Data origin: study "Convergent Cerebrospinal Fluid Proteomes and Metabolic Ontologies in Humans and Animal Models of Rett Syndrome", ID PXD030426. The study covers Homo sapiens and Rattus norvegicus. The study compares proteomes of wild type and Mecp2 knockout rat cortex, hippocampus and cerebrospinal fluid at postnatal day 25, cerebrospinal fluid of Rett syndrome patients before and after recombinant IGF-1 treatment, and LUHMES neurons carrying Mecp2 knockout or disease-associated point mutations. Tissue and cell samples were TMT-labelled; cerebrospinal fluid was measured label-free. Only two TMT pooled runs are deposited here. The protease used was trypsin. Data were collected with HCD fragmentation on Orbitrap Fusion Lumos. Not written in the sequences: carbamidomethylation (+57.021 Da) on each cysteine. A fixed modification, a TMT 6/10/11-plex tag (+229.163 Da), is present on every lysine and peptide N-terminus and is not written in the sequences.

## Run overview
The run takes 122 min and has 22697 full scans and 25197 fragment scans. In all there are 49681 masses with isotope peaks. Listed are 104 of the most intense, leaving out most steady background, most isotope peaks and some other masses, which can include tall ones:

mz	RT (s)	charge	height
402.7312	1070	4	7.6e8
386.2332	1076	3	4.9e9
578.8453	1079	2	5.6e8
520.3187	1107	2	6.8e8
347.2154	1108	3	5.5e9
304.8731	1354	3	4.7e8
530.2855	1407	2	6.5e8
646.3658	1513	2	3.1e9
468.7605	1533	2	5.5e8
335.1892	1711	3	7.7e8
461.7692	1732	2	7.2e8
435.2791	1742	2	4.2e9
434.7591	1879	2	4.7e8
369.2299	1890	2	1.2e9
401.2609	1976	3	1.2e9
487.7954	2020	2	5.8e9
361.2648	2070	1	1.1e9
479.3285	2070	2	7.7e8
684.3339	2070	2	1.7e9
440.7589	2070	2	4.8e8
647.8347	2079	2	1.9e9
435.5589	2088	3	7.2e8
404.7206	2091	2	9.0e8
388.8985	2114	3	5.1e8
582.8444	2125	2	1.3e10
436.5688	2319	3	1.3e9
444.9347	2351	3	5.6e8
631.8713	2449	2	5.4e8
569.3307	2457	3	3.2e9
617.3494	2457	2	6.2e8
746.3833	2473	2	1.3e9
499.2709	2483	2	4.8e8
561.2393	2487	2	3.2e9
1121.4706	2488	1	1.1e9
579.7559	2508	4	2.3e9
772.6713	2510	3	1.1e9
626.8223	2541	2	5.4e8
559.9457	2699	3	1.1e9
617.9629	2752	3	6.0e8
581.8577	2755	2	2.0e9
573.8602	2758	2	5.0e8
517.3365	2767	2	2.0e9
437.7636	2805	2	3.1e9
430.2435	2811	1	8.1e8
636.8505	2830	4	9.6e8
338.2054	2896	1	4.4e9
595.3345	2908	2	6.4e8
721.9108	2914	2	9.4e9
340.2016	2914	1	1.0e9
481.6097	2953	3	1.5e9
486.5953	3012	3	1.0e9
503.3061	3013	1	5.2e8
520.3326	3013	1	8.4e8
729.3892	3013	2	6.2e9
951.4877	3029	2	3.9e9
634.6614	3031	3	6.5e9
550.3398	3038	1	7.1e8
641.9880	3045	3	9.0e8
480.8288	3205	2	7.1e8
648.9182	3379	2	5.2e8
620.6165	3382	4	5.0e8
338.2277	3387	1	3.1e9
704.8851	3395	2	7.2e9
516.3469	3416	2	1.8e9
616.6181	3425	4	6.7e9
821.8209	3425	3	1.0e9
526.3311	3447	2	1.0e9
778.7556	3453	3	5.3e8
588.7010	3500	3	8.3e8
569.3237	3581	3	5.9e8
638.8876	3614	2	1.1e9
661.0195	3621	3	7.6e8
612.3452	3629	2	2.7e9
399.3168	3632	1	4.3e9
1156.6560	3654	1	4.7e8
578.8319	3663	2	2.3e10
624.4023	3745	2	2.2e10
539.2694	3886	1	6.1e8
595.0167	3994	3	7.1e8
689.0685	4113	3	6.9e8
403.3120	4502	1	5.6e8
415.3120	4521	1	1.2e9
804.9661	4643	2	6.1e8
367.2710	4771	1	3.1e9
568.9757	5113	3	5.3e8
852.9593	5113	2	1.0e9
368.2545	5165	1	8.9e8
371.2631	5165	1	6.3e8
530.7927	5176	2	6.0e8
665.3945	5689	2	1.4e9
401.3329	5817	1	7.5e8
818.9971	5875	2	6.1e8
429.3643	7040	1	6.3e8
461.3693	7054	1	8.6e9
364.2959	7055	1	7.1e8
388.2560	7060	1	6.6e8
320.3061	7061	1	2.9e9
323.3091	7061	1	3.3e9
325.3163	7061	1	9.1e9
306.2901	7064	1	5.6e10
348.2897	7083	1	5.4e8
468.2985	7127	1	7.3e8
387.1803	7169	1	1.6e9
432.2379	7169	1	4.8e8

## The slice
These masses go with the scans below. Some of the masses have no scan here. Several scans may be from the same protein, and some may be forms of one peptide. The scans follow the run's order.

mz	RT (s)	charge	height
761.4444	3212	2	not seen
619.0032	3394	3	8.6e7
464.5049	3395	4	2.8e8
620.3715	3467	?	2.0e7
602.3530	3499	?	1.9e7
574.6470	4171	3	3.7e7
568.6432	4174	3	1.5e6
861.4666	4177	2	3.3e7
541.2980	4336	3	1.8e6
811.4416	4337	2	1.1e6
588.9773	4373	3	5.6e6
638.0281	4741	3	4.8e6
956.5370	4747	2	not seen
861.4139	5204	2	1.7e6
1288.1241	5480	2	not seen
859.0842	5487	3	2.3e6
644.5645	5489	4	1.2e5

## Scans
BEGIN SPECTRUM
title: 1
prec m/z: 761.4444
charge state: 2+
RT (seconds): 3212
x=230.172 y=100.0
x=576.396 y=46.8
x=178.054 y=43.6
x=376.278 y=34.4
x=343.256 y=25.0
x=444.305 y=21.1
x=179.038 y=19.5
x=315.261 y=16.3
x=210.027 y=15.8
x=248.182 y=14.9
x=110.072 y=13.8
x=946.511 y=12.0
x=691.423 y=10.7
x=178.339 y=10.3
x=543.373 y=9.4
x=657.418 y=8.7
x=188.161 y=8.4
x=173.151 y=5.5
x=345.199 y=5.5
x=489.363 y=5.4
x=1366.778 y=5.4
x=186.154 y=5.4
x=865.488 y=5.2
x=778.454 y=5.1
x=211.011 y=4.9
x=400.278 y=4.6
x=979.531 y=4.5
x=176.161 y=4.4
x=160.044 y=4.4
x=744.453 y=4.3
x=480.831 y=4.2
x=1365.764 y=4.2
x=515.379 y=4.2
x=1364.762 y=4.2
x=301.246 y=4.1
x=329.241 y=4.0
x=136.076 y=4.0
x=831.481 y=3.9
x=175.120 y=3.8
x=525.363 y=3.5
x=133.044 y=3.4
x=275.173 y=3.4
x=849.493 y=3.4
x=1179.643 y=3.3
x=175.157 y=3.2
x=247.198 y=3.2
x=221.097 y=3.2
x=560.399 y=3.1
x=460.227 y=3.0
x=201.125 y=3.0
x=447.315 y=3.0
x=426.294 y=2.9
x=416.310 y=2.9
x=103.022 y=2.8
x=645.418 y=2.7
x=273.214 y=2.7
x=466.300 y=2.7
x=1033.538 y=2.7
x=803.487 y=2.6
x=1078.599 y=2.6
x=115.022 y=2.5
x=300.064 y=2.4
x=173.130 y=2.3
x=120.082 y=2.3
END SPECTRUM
ID: LTVNSSN(+0.98)SIK
Confidence in the match: almost certain, 99%
Protein: Neural cell adhesion molecule L1-like protein (CHL1, O00533, Homo sapiens)
Assigned peaks: tag ion 230.172 | y(3) 576.396 | y(1) 376.278 | b(1) 343.256 | b(2) 444.305 | a(1) 315.261 | b(7) 946.511 | y(4) 691.423 | b(3) 543.373 | b(4) 657.418 | y(2) 489.363 | y(6) 865.488 | y(5) 778.454 | y(7) 979.531 | b(5) 744.453 | a(3) 515.379 | b(6) 831.481 | b(3)-H2O 525.363 | y(9) 1179.643 | int(TV) 201.125 | b(2)-H2O 426.294 | a(2) 416.310 | b(8) 1033.538 | a(6) 803.487 | y(8) 1078.599 | int(TV-CO) 173.130

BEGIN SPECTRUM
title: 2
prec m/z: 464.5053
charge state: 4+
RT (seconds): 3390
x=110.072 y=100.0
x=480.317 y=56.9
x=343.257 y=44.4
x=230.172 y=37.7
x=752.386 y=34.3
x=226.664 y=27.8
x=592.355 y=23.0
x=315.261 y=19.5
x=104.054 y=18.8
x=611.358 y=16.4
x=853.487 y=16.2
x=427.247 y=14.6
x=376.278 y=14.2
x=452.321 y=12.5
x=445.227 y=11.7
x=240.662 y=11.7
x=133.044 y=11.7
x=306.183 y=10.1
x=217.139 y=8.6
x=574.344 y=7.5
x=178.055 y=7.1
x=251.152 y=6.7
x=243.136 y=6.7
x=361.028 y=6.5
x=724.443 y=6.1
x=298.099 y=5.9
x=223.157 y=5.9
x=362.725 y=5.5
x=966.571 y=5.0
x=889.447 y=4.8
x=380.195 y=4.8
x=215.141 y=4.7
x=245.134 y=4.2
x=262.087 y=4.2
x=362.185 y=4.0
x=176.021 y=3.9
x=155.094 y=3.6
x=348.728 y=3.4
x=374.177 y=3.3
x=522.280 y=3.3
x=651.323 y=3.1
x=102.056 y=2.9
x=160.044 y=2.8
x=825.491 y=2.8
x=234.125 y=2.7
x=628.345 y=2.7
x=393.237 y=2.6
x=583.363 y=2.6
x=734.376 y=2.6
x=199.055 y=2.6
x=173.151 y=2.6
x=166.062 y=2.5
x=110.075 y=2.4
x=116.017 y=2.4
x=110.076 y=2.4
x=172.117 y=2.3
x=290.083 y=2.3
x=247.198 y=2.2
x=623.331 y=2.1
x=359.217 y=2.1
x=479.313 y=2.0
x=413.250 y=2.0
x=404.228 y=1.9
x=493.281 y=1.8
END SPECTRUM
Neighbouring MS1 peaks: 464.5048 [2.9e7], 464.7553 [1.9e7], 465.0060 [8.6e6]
ID: LHMLELHCESK
Confidence in the match: almost certain, 99%
Protein: Neural cell adhesion molecule L1-like protein (CHL1, O00533, Homo sapiens)
Assigned peaks: imm(H) 110.072 | b(2) 480.317 | b(1) 343.257 | tag ion 230.172 | y(4) 752.386 | y(3) 592.355 | a(1) 315.261 | imm(M) 104.054 | b(3) 611.358 | b(5) 853.487 | b(5)²⁺ 427.247 | y(1) 376.278 | a(2) 452.321 | y(5)²⁺ 445.227 | b(2)²⁺ 240.662 | imm(C(cam)) 133.044 | b(3)²⁺ 306.183 | int(ML-CO) 217.139 | y(3)-H2O 574.344 | int(LH) 251.152 | int(LE) 243.136 | b(4) 724.443 | int(HC) 298.099 | y(2)-H2O²⁺ 223.157 | b(4)²⁺ 362.725 | b(6) 966.571 | y(5) 889.447 | int(ELH) 380.195 | int(LE-CO) 215.141 | int(ML) 245.134 | int(CE-CO) 262.087 | int(ELH-H2O) 362.185 | int(MLE) 374.177 | imm(E) 102.056 | a(5) 825.491 | a(3) 583.363 | y(4)-H2O 734.376 | int(CE) 290.083 | b(8)-H2O²⁺ 623.331 | int(LELH) 493.281

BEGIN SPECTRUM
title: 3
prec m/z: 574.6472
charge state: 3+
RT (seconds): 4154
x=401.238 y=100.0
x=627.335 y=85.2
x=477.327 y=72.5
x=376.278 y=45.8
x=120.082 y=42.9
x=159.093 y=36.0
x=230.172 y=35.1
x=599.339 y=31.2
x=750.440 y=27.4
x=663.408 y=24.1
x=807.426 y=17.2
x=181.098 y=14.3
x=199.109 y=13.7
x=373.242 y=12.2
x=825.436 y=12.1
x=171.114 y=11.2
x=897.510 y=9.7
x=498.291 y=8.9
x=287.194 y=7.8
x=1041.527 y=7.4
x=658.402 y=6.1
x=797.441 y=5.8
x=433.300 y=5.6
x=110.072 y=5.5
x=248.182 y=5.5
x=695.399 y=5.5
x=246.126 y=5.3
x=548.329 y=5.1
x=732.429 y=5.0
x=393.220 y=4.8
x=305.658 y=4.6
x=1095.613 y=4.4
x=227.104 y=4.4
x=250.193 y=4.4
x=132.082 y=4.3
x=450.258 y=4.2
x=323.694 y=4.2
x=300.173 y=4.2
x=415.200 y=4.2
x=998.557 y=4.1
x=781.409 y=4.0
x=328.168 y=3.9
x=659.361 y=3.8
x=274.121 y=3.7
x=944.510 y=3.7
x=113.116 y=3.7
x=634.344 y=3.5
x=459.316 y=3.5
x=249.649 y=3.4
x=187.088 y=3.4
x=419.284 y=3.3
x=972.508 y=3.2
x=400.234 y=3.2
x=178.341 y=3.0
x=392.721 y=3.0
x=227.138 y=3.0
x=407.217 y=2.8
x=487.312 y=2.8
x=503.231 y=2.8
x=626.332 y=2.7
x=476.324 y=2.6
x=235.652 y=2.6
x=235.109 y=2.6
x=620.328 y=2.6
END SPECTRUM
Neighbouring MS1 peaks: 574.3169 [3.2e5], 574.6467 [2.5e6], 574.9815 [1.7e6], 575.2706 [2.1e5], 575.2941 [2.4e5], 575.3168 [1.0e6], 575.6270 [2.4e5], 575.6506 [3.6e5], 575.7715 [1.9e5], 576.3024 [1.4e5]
ID: GNPEPTFSWTK
Confidence in the match: almost certain, 99%
Protein: Neural cell adhesion molecule L1-like protein (CHL1, O00533, Homo sapiens)
Assigned peaks: b(2) 401.238 | b(4) 627.335 | y(2) 477.327 | y(1) 376.278 | imm(F) 120.082 | imm(W) 159.093 | tag ion 230.172 | a(4) 599.339 | y(4) 750.440 | y(3) 663.408 | b(6)-H2O 807.426 | int(PT-H2O) 181.098 | int(PT) 199.109 | a(2) 373.242 | b(6) 825.436 | int(PT-CO) 171.114 | y(5) 897.510 | b(3) 498.291 | b(1) 287.194 | b(8)-H2O 1041.527 | a(6) 797.441 | int(SW-CO) 246.126 | y(4)-H2O 732.429 | y(7) 1095.613 | int(PE) 227.104 | y(3)-NH3²⁺ 323.694 | y(6) 998.557 | int(SW) 274.121 | a(7) 944.510 | y(2)-H2O 459.316 | b(7) 972.508 | int(FS) 235.109

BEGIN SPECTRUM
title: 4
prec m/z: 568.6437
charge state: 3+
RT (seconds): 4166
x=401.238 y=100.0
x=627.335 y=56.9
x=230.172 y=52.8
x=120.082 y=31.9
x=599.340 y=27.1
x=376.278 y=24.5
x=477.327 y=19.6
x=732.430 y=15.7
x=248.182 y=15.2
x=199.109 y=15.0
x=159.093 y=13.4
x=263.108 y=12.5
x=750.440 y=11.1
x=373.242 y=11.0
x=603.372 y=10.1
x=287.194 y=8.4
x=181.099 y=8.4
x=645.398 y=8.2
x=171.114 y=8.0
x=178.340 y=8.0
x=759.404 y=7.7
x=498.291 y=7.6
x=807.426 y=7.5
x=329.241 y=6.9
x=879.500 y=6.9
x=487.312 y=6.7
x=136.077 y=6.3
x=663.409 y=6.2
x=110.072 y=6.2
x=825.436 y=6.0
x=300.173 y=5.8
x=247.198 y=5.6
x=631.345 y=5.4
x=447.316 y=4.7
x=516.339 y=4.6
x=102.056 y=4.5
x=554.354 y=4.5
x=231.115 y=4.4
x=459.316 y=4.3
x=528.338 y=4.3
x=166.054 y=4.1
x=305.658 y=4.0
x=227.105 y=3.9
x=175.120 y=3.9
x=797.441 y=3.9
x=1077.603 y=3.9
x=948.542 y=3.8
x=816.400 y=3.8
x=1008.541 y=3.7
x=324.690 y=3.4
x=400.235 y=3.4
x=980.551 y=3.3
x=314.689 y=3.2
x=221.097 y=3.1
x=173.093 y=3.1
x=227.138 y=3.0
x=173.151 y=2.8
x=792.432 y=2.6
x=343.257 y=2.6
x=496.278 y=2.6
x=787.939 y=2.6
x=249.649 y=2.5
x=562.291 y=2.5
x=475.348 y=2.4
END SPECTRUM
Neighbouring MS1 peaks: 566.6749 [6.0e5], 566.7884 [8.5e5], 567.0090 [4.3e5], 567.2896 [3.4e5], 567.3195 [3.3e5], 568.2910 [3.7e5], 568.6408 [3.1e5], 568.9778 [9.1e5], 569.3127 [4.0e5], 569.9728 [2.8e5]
Relative to scan 3, this peptide measures about 18.01 Da lighter. The peaks in common include that scan's b(1), b(2), b(3), b(4), b(6), y(1), y(2) and y(3). Shifted by that mass: scan 3's y(4) to 732.430, y(5) to 879.500, y(6) to 980.551, y(7) to 1077.603.
ID: GNPEPTFS(-18.01)WTK
Confidence in the match: highly likely, 85%
Protein: Neural cell adhesion molecule L1-like protein (CHL1, O00533, Homo sapiens)
Assigned peaks: b(2) 401.238 | b(4) 627.335 | tag ion 230.172 | imm(F) 120.082 | a(4) 599.340 | y(1) 376.278 | y(2) 477.327 | y(4) 732.430 | int(PT) 199.109 | imm(W) 159.093 | a(2) 373.242 | b(1) 287.194 | int(PT-H2O) 181.099 | y(3)-H2O 645.398 | int(PT-CO) 171.114 | b(3) 498.291 | b(6)-H2O 807.426 | y(5) 879.500 | y(3) 663.409 | b(6) 825.436 | imm(E) 102.056 | y(2)-H2O 459.316 | int(PE) 227.105 | a(6) 797.441 | y(7) 1077.603 | y(6) 980.551

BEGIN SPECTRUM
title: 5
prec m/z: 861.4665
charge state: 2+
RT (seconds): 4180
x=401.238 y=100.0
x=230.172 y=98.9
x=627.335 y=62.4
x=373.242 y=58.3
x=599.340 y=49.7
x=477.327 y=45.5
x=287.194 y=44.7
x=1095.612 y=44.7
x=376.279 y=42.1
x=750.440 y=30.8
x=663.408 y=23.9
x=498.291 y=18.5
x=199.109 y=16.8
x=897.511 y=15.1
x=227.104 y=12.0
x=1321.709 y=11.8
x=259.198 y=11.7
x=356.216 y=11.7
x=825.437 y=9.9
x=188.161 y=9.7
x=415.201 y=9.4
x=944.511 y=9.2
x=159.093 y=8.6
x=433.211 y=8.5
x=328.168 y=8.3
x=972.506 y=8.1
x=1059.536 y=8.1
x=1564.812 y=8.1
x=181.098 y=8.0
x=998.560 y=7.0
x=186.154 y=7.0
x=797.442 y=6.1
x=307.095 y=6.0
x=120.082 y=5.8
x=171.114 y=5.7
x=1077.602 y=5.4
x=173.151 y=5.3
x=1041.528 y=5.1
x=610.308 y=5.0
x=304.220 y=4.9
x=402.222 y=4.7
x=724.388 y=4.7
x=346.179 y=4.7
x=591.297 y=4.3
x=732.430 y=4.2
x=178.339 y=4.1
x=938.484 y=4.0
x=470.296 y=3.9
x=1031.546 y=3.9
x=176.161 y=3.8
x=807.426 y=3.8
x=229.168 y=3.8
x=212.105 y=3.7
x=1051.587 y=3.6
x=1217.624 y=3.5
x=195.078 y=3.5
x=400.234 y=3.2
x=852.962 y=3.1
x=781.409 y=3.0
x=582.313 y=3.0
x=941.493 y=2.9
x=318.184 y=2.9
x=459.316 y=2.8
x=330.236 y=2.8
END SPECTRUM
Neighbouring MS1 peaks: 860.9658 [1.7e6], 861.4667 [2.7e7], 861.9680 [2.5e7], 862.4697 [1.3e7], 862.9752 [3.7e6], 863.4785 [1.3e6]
The same neutral mass as scan 3, in a different charge state and at about the same time. The peaks in common include that scan's b(7), y(1), y(2), y(3), y(4), y(5), y(6) and y(7).
ID: GNPEPTFSWTK
Confidence in the match: almost certain, 99%
Protein: Neural cell adhesion molecule L1-like protein (CHL1, O00533, Homo sapiens)
Assigned peaks: b(2) 401.238 | tag ion 230.172 | b(4) 627.335 | a(2) 373.242 | a(4) 599.340 | y(2) 477.327 | b(1) 287.194 | y(7) 1095.612 | y(1) 376.279 | y(4) 750.440 | y(3) 663.408 | b(3) 498.291 | int(PT) 199.109 | y(5) 897.511 | int(PE) 227.104 | y(9) 1321.709 | a(1) 259.198 | b(6) 825.437 | a(7) 944.511 | imm(W) 159.093 | int(PTFS) 433.211 | int(PTF-H2O) 328.168 | b(7) 972.506 | b(8) 1059.536 | int(PT-H2O) 181.098 | y(6) 998.560 | a(6) 797.442 | imm(F) 120.082 | int(PT-CO) 171.114 | y(7)-H2O 1077.602 | b(8)-H2O 1041.528 | b(4)-NH3 610.308 | b(5) 724.388 | int(PTF) 346.179 | y(4)-H2O 732.430 | a(3) 470.296 | a(8) 1031.546 | b(6)-H2O 807.426 | int(NP) 212.105 | prec-NH3²⁺ 852.962 | y(2)-H2O 459.316

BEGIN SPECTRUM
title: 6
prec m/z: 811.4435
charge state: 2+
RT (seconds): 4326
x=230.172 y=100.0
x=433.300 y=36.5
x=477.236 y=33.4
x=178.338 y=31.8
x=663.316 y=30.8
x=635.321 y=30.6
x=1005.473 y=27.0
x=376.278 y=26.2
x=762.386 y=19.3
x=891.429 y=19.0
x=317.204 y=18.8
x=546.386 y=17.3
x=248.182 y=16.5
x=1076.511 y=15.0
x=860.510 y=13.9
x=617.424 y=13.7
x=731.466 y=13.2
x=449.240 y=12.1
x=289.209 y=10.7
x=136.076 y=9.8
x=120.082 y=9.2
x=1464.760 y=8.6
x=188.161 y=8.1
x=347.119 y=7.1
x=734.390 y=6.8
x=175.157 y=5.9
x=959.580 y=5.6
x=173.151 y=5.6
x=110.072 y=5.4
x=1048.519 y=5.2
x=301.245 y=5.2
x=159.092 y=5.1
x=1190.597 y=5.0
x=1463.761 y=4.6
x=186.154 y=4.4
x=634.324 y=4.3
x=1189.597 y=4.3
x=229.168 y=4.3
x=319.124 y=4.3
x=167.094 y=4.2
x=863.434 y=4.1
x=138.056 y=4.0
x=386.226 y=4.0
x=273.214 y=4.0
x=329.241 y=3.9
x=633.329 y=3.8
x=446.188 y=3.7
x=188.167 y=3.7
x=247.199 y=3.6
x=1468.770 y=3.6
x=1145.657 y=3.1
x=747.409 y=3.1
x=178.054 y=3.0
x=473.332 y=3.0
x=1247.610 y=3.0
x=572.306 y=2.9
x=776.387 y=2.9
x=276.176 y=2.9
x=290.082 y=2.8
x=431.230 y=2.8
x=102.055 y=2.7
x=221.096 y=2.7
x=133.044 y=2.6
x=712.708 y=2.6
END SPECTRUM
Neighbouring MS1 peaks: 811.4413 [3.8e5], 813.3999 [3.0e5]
ID: SCWVENAIGK
Confidence in the match: almost certain, 99%
Protein: Neural cell adhesion molecule L1-like protein (CHL1, O00533, Homo sapiens)
Assigned peaks: tag ion 230.172 | y(2) 433.300 | b(2) 477.236 | b(3) 663.316 | a(3) 635.321 | b(6) 1005.473 | y(1) 376.278 | b(4) 762.386 | b(5) 891.429 | b(1) 317.204 | y(3) 546.386 | b(7) 1076.511 | y(6) 860.510 | y(4) 617.424 | y(5) 731.466 | a(2) 449.240 | a(1) 289.209 | int(CW) 347.119 | a(4) 734.390 | y(7) 959.580 | a(7) 1048.519 | imm(W) 159.092 | b(8) M+1 1190.597 | b(8) 1189.597 | int(CW-CO) 319.124 | a(5) 863.434 | int(CWV) 446.188 | y(8) 1145.657 | imm(E) 102.055 | imm(C(cam)) 133.044

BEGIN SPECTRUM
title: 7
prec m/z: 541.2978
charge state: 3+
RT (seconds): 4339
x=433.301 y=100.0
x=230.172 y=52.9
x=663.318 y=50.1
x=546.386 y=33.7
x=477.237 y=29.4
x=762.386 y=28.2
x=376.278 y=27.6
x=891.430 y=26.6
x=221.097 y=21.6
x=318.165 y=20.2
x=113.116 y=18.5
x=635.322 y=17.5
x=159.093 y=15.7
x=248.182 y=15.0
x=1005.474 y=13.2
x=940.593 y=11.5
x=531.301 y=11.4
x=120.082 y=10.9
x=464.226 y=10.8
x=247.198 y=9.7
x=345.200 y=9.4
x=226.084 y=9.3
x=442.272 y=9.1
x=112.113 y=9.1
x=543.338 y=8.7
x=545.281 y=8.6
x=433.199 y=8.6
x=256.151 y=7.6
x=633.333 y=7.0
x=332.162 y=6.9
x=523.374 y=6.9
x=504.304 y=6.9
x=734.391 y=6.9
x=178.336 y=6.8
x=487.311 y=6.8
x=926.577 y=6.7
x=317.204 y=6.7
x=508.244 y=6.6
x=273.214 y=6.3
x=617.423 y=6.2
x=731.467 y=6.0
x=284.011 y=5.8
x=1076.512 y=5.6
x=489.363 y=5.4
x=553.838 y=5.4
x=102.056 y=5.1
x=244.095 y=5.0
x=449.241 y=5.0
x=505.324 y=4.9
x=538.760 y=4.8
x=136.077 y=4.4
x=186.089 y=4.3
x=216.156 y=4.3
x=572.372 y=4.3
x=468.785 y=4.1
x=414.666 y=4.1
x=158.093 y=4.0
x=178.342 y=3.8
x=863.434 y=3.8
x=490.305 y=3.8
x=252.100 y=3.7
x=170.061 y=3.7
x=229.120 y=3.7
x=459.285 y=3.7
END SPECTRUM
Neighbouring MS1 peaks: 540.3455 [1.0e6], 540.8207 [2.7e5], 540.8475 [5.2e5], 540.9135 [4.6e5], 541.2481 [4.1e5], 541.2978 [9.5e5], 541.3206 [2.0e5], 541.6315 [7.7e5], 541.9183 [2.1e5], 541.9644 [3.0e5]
The same neutral mass as scan 6, in a different charge state and at about the same time. The peaks in common include scan 6's b(5), b(6), b(7), y(1), y(2), y(3), y(4) and y(5).
ID: SCWVENAIGK
Confidence in the match: almost certain, 99%
Protein: Neural cell adhesion molecule L1-like protein (CHL1, O00533, Homo sapiens)
Assigned peaks: y(2) 433.301 | tag ion 230.172 | b(3) 663.318 | y(3) 546.386 | b(2) 477.237 | b(4) 762.386 | y(1) 376.278 | b(5) 891.430 | a(3) 635.322 | imm(W) 159.093 | b(6) 1005.474 | int(EN-H2O) 226.084 | a(4) 734.391 | b(1) 317.204 | y(4) 617.423 | y(5) 731.467 | b(7) 1076.512 | imm(E) 102.056 | int(EN) 244.095 | a(2) 449.241 | int(NA) 186.089 | int(NA-CO) 158.093 | a(5) 863.434 | int(VE) 229.120

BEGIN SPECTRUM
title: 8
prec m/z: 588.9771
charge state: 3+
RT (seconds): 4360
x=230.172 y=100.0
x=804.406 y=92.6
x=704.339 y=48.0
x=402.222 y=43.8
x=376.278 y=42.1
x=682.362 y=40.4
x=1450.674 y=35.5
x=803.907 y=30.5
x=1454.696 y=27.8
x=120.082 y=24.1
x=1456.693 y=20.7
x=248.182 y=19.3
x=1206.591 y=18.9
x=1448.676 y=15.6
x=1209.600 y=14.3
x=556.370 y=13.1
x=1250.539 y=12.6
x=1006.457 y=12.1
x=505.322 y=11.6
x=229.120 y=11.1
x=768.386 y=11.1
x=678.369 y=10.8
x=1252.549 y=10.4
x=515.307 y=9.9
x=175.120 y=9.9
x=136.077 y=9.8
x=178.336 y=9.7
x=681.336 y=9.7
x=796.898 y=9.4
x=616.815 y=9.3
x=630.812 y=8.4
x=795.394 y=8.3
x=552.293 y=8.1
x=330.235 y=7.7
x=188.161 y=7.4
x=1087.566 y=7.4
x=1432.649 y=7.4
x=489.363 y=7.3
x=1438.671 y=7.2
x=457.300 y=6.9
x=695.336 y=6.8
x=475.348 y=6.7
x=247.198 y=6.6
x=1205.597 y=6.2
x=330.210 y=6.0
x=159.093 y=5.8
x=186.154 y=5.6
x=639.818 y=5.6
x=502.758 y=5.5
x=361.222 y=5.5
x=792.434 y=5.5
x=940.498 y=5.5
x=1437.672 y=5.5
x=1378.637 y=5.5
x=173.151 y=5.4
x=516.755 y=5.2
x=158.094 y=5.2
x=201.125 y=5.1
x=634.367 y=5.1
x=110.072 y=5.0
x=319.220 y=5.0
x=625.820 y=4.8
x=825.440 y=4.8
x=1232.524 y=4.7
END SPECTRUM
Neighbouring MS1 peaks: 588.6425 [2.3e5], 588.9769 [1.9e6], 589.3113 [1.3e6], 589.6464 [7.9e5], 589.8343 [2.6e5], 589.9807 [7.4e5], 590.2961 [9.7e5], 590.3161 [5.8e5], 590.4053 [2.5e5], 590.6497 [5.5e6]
ID: GDLYFANVEEK, carrying a sodium ion in place of a proton (+21.982 Da) at an undetermined site
Confidence in the match: highly likely, 90%
Protein: Neural cell adhesion molecule L1-like protein (CHL1, O00533, Homo sapiens)
Assigned peaks: tag ion 230.172 | b(2) 402.222 | y(1) 376.278 | y(9)²⁺ 682.362 | imm(F) 120.082 | y(2) 505.322 | b(4) 678.369 | b(3) 515.307 | imm(Y) 136.077 | y(8)-H2O²⁺ 616.815 | y(7) 1087.566 | y(6) 940.498 | y(8)²⁺ 625.820 | b(5) 825.440

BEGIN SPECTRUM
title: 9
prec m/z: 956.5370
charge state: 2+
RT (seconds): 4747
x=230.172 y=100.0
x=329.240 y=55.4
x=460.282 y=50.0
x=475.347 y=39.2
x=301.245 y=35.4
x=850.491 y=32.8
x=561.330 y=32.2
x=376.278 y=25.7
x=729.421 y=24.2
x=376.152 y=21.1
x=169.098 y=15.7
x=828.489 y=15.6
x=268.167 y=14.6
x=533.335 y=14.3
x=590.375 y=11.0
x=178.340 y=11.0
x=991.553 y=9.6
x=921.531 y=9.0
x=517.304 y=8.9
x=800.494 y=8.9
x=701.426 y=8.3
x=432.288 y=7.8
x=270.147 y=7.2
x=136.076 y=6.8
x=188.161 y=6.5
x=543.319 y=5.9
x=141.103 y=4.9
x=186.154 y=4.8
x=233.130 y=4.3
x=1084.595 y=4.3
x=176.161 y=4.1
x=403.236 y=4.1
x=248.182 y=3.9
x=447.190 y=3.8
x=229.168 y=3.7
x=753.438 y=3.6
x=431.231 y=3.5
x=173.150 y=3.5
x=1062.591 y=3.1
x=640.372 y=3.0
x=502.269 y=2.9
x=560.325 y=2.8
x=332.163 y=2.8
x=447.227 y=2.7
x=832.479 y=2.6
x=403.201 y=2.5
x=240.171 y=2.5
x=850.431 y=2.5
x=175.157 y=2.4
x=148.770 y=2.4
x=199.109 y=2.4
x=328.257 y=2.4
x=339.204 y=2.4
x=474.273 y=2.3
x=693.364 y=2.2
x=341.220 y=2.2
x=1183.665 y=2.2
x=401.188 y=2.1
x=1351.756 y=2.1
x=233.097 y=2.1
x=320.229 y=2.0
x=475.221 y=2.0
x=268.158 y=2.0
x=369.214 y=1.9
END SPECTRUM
ID: VMTPAVYAPYDVK
Confidence in the match: almost certain, 99%
Protein: Neural cell adhesion molecule L1-like protein (CHL1, O00533, Homo sapiens)
Assigned peaks: tag ion 230.172 | b(1) 329.240 | b(2) 460.282 | y(2) 475.347 | a(1) 301.245 | y(5) 850.491 | b(3) 561.330 | y(1) 376.278 | b(5) 729.421 | int(PYD) 376.152 | int(PA) 169.098 | b(6) 828.489 | int(PAV) 268.167 | a(3) 533.335 | y(3) 590.375 | b(7) 991.553 | y(6) 921.531 | a(6) 800.494 | a(5) 701.426 | a(2) 432.288 | int(TPA) 270.147 | imm(Y) 136.076 | b(3)-H2O 543.319 | int(PA-CO) 141.103 | y(7) 1084.595 | int(APYD) 447.190 | y(4) 753.438 | int(PAVY) 431.231 | b(8) 1062.591 | b(4)-H2O 640.372 | int(PAVYA) 502.269 | int(YAP) 332.163 | y(5)-H2O 832.479 | int(TP) 199.109 | y(8) 1183.665 | int(MTPA) 401.188 | y(10) 1351.756 | int(MT) 233.097 | int(PYDV) 475.221 | int(TPAV) 369.214

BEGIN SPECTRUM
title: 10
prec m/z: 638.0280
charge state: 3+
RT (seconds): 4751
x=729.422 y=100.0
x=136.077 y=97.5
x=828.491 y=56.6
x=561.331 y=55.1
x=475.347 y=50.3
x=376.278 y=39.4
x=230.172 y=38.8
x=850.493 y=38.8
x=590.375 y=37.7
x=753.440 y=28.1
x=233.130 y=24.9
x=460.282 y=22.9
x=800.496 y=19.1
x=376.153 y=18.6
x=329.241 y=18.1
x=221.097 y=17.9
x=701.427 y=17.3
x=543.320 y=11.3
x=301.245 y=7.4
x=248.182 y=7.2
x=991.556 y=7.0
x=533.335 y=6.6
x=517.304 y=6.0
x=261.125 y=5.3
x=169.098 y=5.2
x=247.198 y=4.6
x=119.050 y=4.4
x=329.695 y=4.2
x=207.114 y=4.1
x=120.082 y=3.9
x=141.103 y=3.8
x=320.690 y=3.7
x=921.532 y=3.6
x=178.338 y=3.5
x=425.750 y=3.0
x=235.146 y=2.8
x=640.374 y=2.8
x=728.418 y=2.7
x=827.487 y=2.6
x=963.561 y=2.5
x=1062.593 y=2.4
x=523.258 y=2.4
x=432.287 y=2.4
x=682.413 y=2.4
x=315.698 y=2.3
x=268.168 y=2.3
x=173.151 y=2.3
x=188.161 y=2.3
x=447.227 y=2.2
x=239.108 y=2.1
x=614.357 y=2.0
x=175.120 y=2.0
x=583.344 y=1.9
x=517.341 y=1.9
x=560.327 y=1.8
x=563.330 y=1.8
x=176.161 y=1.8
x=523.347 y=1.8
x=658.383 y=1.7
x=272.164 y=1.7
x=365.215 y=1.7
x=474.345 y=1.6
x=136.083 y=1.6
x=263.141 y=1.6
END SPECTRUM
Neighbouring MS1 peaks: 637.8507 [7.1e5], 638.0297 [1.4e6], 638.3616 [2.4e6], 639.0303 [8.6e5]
Same neutral mass as scan 9, at another charge and at about the same time. Recurring here: scan 9's b(7), b(8), y(1), y(2), y(3), y(4), y(5) and y(6).
ID: VMTPAVYAPYDVK
Confidence in the match: almost certain, 99%
Protein: Neural cell adhesion molecule L1-like protein (CHL1, O00533, Homo sapiens)
Assigned peaks: b(5) 729.422 | imm(Y) 136.077 | b(6) 828.491 | b(3) 561.331 | y(2) 475.347 | y(1) 376.278 | tag ion 230.172 | y(5) 850.493 | y(3) 590.375 | y(4) 753.440 | int(PY-CO) 233.130 | b(2) 460.282 | a(6) 800.496 | int(PYD) 376.153 | b(1) 329.241 | a(5) 701.427 | b(3)-H2O 543.320 | a(1) 301.245 | b(7) 991.556 | a(3) 533.335 | int(PY) 261.125 | int(PA) 169.098 | int(PA-CO) 141.103 | y(6) 921.532 | y(5)²⁺ 425.750 | int(VY-CO) 235.146 | b(4)-H2O 640.374 | a(7) 963.561 | b(8) 1062.593 | a(2) 432.287 | int(PAV) 268.168 | b(4) 658.383 | int(VY) 263.141

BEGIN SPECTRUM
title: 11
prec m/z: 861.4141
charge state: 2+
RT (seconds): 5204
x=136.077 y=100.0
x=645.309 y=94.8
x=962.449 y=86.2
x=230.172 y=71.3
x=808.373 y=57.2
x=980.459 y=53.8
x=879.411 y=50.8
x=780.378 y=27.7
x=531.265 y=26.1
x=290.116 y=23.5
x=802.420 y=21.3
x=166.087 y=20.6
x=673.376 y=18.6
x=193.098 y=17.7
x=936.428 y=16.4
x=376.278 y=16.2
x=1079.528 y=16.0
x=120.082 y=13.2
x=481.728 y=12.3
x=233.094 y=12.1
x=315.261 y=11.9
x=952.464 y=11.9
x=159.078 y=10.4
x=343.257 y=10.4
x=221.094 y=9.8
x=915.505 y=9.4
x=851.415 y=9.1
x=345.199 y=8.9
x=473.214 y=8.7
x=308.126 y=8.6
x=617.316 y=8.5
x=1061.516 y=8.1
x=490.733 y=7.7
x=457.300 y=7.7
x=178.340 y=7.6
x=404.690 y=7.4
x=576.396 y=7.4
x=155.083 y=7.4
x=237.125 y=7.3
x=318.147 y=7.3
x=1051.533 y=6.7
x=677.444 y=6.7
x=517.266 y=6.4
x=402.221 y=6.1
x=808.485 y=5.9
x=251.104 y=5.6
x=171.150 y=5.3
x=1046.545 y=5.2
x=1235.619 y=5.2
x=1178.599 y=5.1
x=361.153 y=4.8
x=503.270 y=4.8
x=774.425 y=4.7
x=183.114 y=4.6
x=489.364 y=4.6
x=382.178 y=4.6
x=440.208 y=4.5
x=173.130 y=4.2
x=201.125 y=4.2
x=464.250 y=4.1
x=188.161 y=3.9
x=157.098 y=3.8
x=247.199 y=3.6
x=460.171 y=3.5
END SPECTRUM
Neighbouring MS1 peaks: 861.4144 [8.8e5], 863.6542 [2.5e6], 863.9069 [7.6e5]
ID: DGENYATVVGYSAF
Confidence in the match: almost certain, 99%
Protein: Neural cell adhesion molecule L1-like protein (CHL1, O00533, Homo sapiens)
Assigned peaks: imm(Y) 136.077 | b(4) 645.309 | b(7)-H2O 962.449 | tag ion 230.172 | b(5) 808.373 | b(7) 980.459 | b(6) 879.411 | a(5) 780.378 | b(3) 531.265 | int(GYS-H2O) 290.116 | y(1) 166.087 | int(GY-CO) 193.098 | b(8) 1079.528 | imm(F) 120.082 | int(YS-H2O) 233.094 | a(7) 952.464 | int(SA) 159.078 | int(GY) 221.094 | a(6) 851.415 | b(1) 345.199 | int(GYS) 308.126 | a(4) 617.316 | b(8)-H2O 1061.516 | y(2) 237.125 | a(8) 1051.533 | b(2) 402.221 | int(YS) 251.104 | b(10) 1235.619 | b(9) 1178.599 | a(3) 503.270 | int(TV-H2O) 183.114 | int(TV-CO) 173.130 | int(TV) 201.125 | int(VG) 157.098

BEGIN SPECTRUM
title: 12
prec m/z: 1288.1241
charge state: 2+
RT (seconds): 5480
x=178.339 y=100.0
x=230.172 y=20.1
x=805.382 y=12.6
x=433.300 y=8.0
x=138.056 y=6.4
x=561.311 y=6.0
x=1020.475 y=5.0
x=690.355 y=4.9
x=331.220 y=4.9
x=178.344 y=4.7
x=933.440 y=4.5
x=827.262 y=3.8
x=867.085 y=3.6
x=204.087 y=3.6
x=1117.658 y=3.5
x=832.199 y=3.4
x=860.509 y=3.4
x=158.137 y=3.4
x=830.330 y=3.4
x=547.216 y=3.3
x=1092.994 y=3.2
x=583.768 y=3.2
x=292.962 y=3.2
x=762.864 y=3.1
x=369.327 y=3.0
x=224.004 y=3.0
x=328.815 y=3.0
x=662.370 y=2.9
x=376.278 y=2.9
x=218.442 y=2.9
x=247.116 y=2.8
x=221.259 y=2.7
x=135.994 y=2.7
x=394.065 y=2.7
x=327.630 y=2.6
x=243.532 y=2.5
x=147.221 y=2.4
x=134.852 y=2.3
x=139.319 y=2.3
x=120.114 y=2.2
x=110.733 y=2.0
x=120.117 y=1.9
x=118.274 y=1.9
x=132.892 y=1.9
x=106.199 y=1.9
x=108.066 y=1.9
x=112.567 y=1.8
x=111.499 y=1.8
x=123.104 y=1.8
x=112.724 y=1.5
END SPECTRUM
Relative to scan 6, the neutral mass is about 953.36 Da heavier. Shared peaks include that scan's y(1), y(2) and y(6).
ID: TTEEDAGSYSCWVENAIGK
Confidence in the match: almost certain, 99%
Protein: Neural cell adhesion molecule L1-like protein (CHL1, O00533, Homo sapiens)
Assigned peaks: tag ion 230.172 | b(5) 805.382 | y(2) 433.300 | b(3) 561.311 | b(8) 1020.475 | b(4) 690.355 | b(1) 331.220 | b(7) 933.440 | y(6) 860.509 | y(1) 376.278

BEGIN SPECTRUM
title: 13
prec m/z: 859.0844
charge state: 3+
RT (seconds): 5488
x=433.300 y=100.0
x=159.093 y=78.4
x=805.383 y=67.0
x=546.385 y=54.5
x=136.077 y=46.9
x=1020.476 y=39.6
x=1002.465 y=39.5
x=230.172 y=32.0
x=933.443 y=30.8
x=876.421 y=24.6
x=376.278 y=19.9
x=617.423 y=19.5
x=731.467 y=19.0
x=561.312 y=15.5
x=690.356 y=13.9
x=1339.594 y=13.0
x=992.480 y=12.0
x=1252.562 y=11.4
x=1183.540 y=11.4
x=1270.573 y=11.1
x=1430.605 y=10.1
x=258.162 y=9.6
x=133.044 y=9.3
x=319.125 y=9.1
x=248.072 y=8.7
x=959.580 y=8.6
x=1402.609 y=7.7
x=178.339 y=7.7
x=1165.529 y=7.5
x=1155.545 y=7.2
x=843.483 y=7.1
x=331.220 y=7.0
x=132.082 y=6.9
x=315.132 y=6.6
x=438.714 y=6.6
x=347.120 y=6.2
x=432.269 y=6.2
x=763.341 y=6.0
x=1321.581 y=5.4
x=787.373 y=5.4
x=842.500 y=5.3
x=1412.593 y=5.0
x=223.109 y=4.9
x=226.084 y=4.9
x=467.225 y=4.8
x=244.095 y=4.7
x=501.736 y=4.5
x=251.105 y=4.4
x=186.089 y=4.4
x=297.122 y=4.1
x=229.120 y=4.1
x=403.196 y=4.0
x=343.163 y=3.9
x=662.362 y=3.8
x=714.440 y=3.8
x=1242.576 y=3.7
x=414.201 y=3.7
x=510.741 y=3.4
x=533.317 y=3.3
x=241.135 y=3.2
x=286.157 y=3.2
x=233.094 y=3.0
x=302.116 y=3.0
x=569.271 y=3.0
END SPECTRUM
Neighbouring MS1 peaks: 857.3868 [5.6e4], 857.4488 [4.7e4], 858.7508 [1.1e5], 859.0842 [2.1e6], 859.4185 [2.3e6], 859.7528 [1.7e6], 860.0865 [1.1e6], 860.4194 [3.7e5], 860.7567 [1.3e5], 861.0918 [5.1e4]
Same neutral mass as scan 12, in a different charge state and at about the same time. The peaks in common include that scan's b(1), b(3), b(4), b(5), b(7), b(8), y(1) and y(2).
ID: TTEEDAGSYSCWVENAIGK
Confidence in the match: almost certain, 99%
Protein: Neural cell adhesion molecule L1-like protein (CHL1, O00533, Homo sapiens)
Assigned peaks: y(2) 433.300 | imm(W) 159.093 | b(5) 805.383 | y(3) 546.385 | imm(Y) 136.077 | b(8) 1020.476 | b(8)-H2O 1002.465 | tag ion 230.172 | b(7) 933.443 | b(6) 876.421 | y(1) 376.278 | y(4) 617.423 | y(5) 731.467 | b(3) 561.312 | b(4) 690.356 | a(8) 992.480 | b(10)-H2O 1252.562 | b(9) 1183.540 | b(10) 1270.573 | b(11) 1430.605 | int(WV-CO) 258.162 | imm(C(cam)) 133.044 | int(CW-CO) 319.125 | int(SC) 248.072 | y(7) 959.580 | a(11) 1402.609 | b(9)-H2O 1165.529 | a(9) 1155.545 | y(6)-NH3 843.483 | b(1) 331.220 | int(ENA) 315.132 | int(CW) 347.120 | b(2) 432.269 | b(5)-H2O 787.373 | y(6)-H2O 842.500 | b(11)-H2O 1412.593 | int(SY-CO) 223.109 | int(EN-H2O) 226.084 | int(EN) 244.095 | int(SY) 251.105 | int(NA) 186.089 | int(ENA-H2O) 297.122 | int(VE) 229.120 | int(VEN) 343.163 | a(4) 662.362 | y(5)-NH3 714.440 | a(10) 1242.576 | int(VENA) 414.201 | a(3) 533.317 | int(WV) 286.157 | int(SY-H2O) 233.094

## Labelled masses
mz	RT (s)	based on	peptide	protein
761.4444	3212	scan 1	LTVNSSN(+0.98)SIK	CHL1
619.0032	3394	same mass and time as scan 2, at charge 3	LHMLELHCESK	CHL1
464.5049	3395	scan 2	LHMLELHCESK	CHL1
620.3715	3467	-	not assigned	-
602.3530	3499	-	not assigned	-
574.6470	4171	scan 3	GNPEPTFSWTK	CHL1
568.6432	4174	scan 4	GNPEPTFS(-18.01)WTK	CHL1
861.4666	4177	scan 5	GNPEPTFSWTK	CHL1
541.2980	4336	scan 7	SCWVENAIGK	CHL1
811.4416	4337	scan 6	SCWVENAIGK	CHL1
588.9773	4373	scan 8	GDLYFANVEEK + a sodium ion in place of a proton (+21.982 Da) (site open)	CHL1
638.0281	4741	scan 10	VMTPAVYAPYDVK	CHL1
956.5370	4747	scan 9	VMTPAVYAPYDVK	CHL1
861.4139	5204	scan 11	DGENYATVVGYSAF	CHL1
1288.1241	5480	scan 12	TTEEDAGSYSCWVENAIGK	CHL1
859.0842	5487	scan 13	TTEEDAGSYSCWVENAIGK	CHL1
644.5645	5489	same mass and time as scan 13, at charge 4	TTEEDAGSYSCWVENAIGK	CHL1

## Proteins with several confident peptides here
- Scans 1, 2, 3, 4, 5, 6, 7, 8, 9, 10, 11, 12 and 13: 8 peptides of Neural cell adhesion molecule L1-like protein (CHL1, O00533, Homo sapiens). These scans cover residues 61-71, 186-196, 222-231, 429-442, 484-502, 529-539 and 772-784 of its 1208 residues.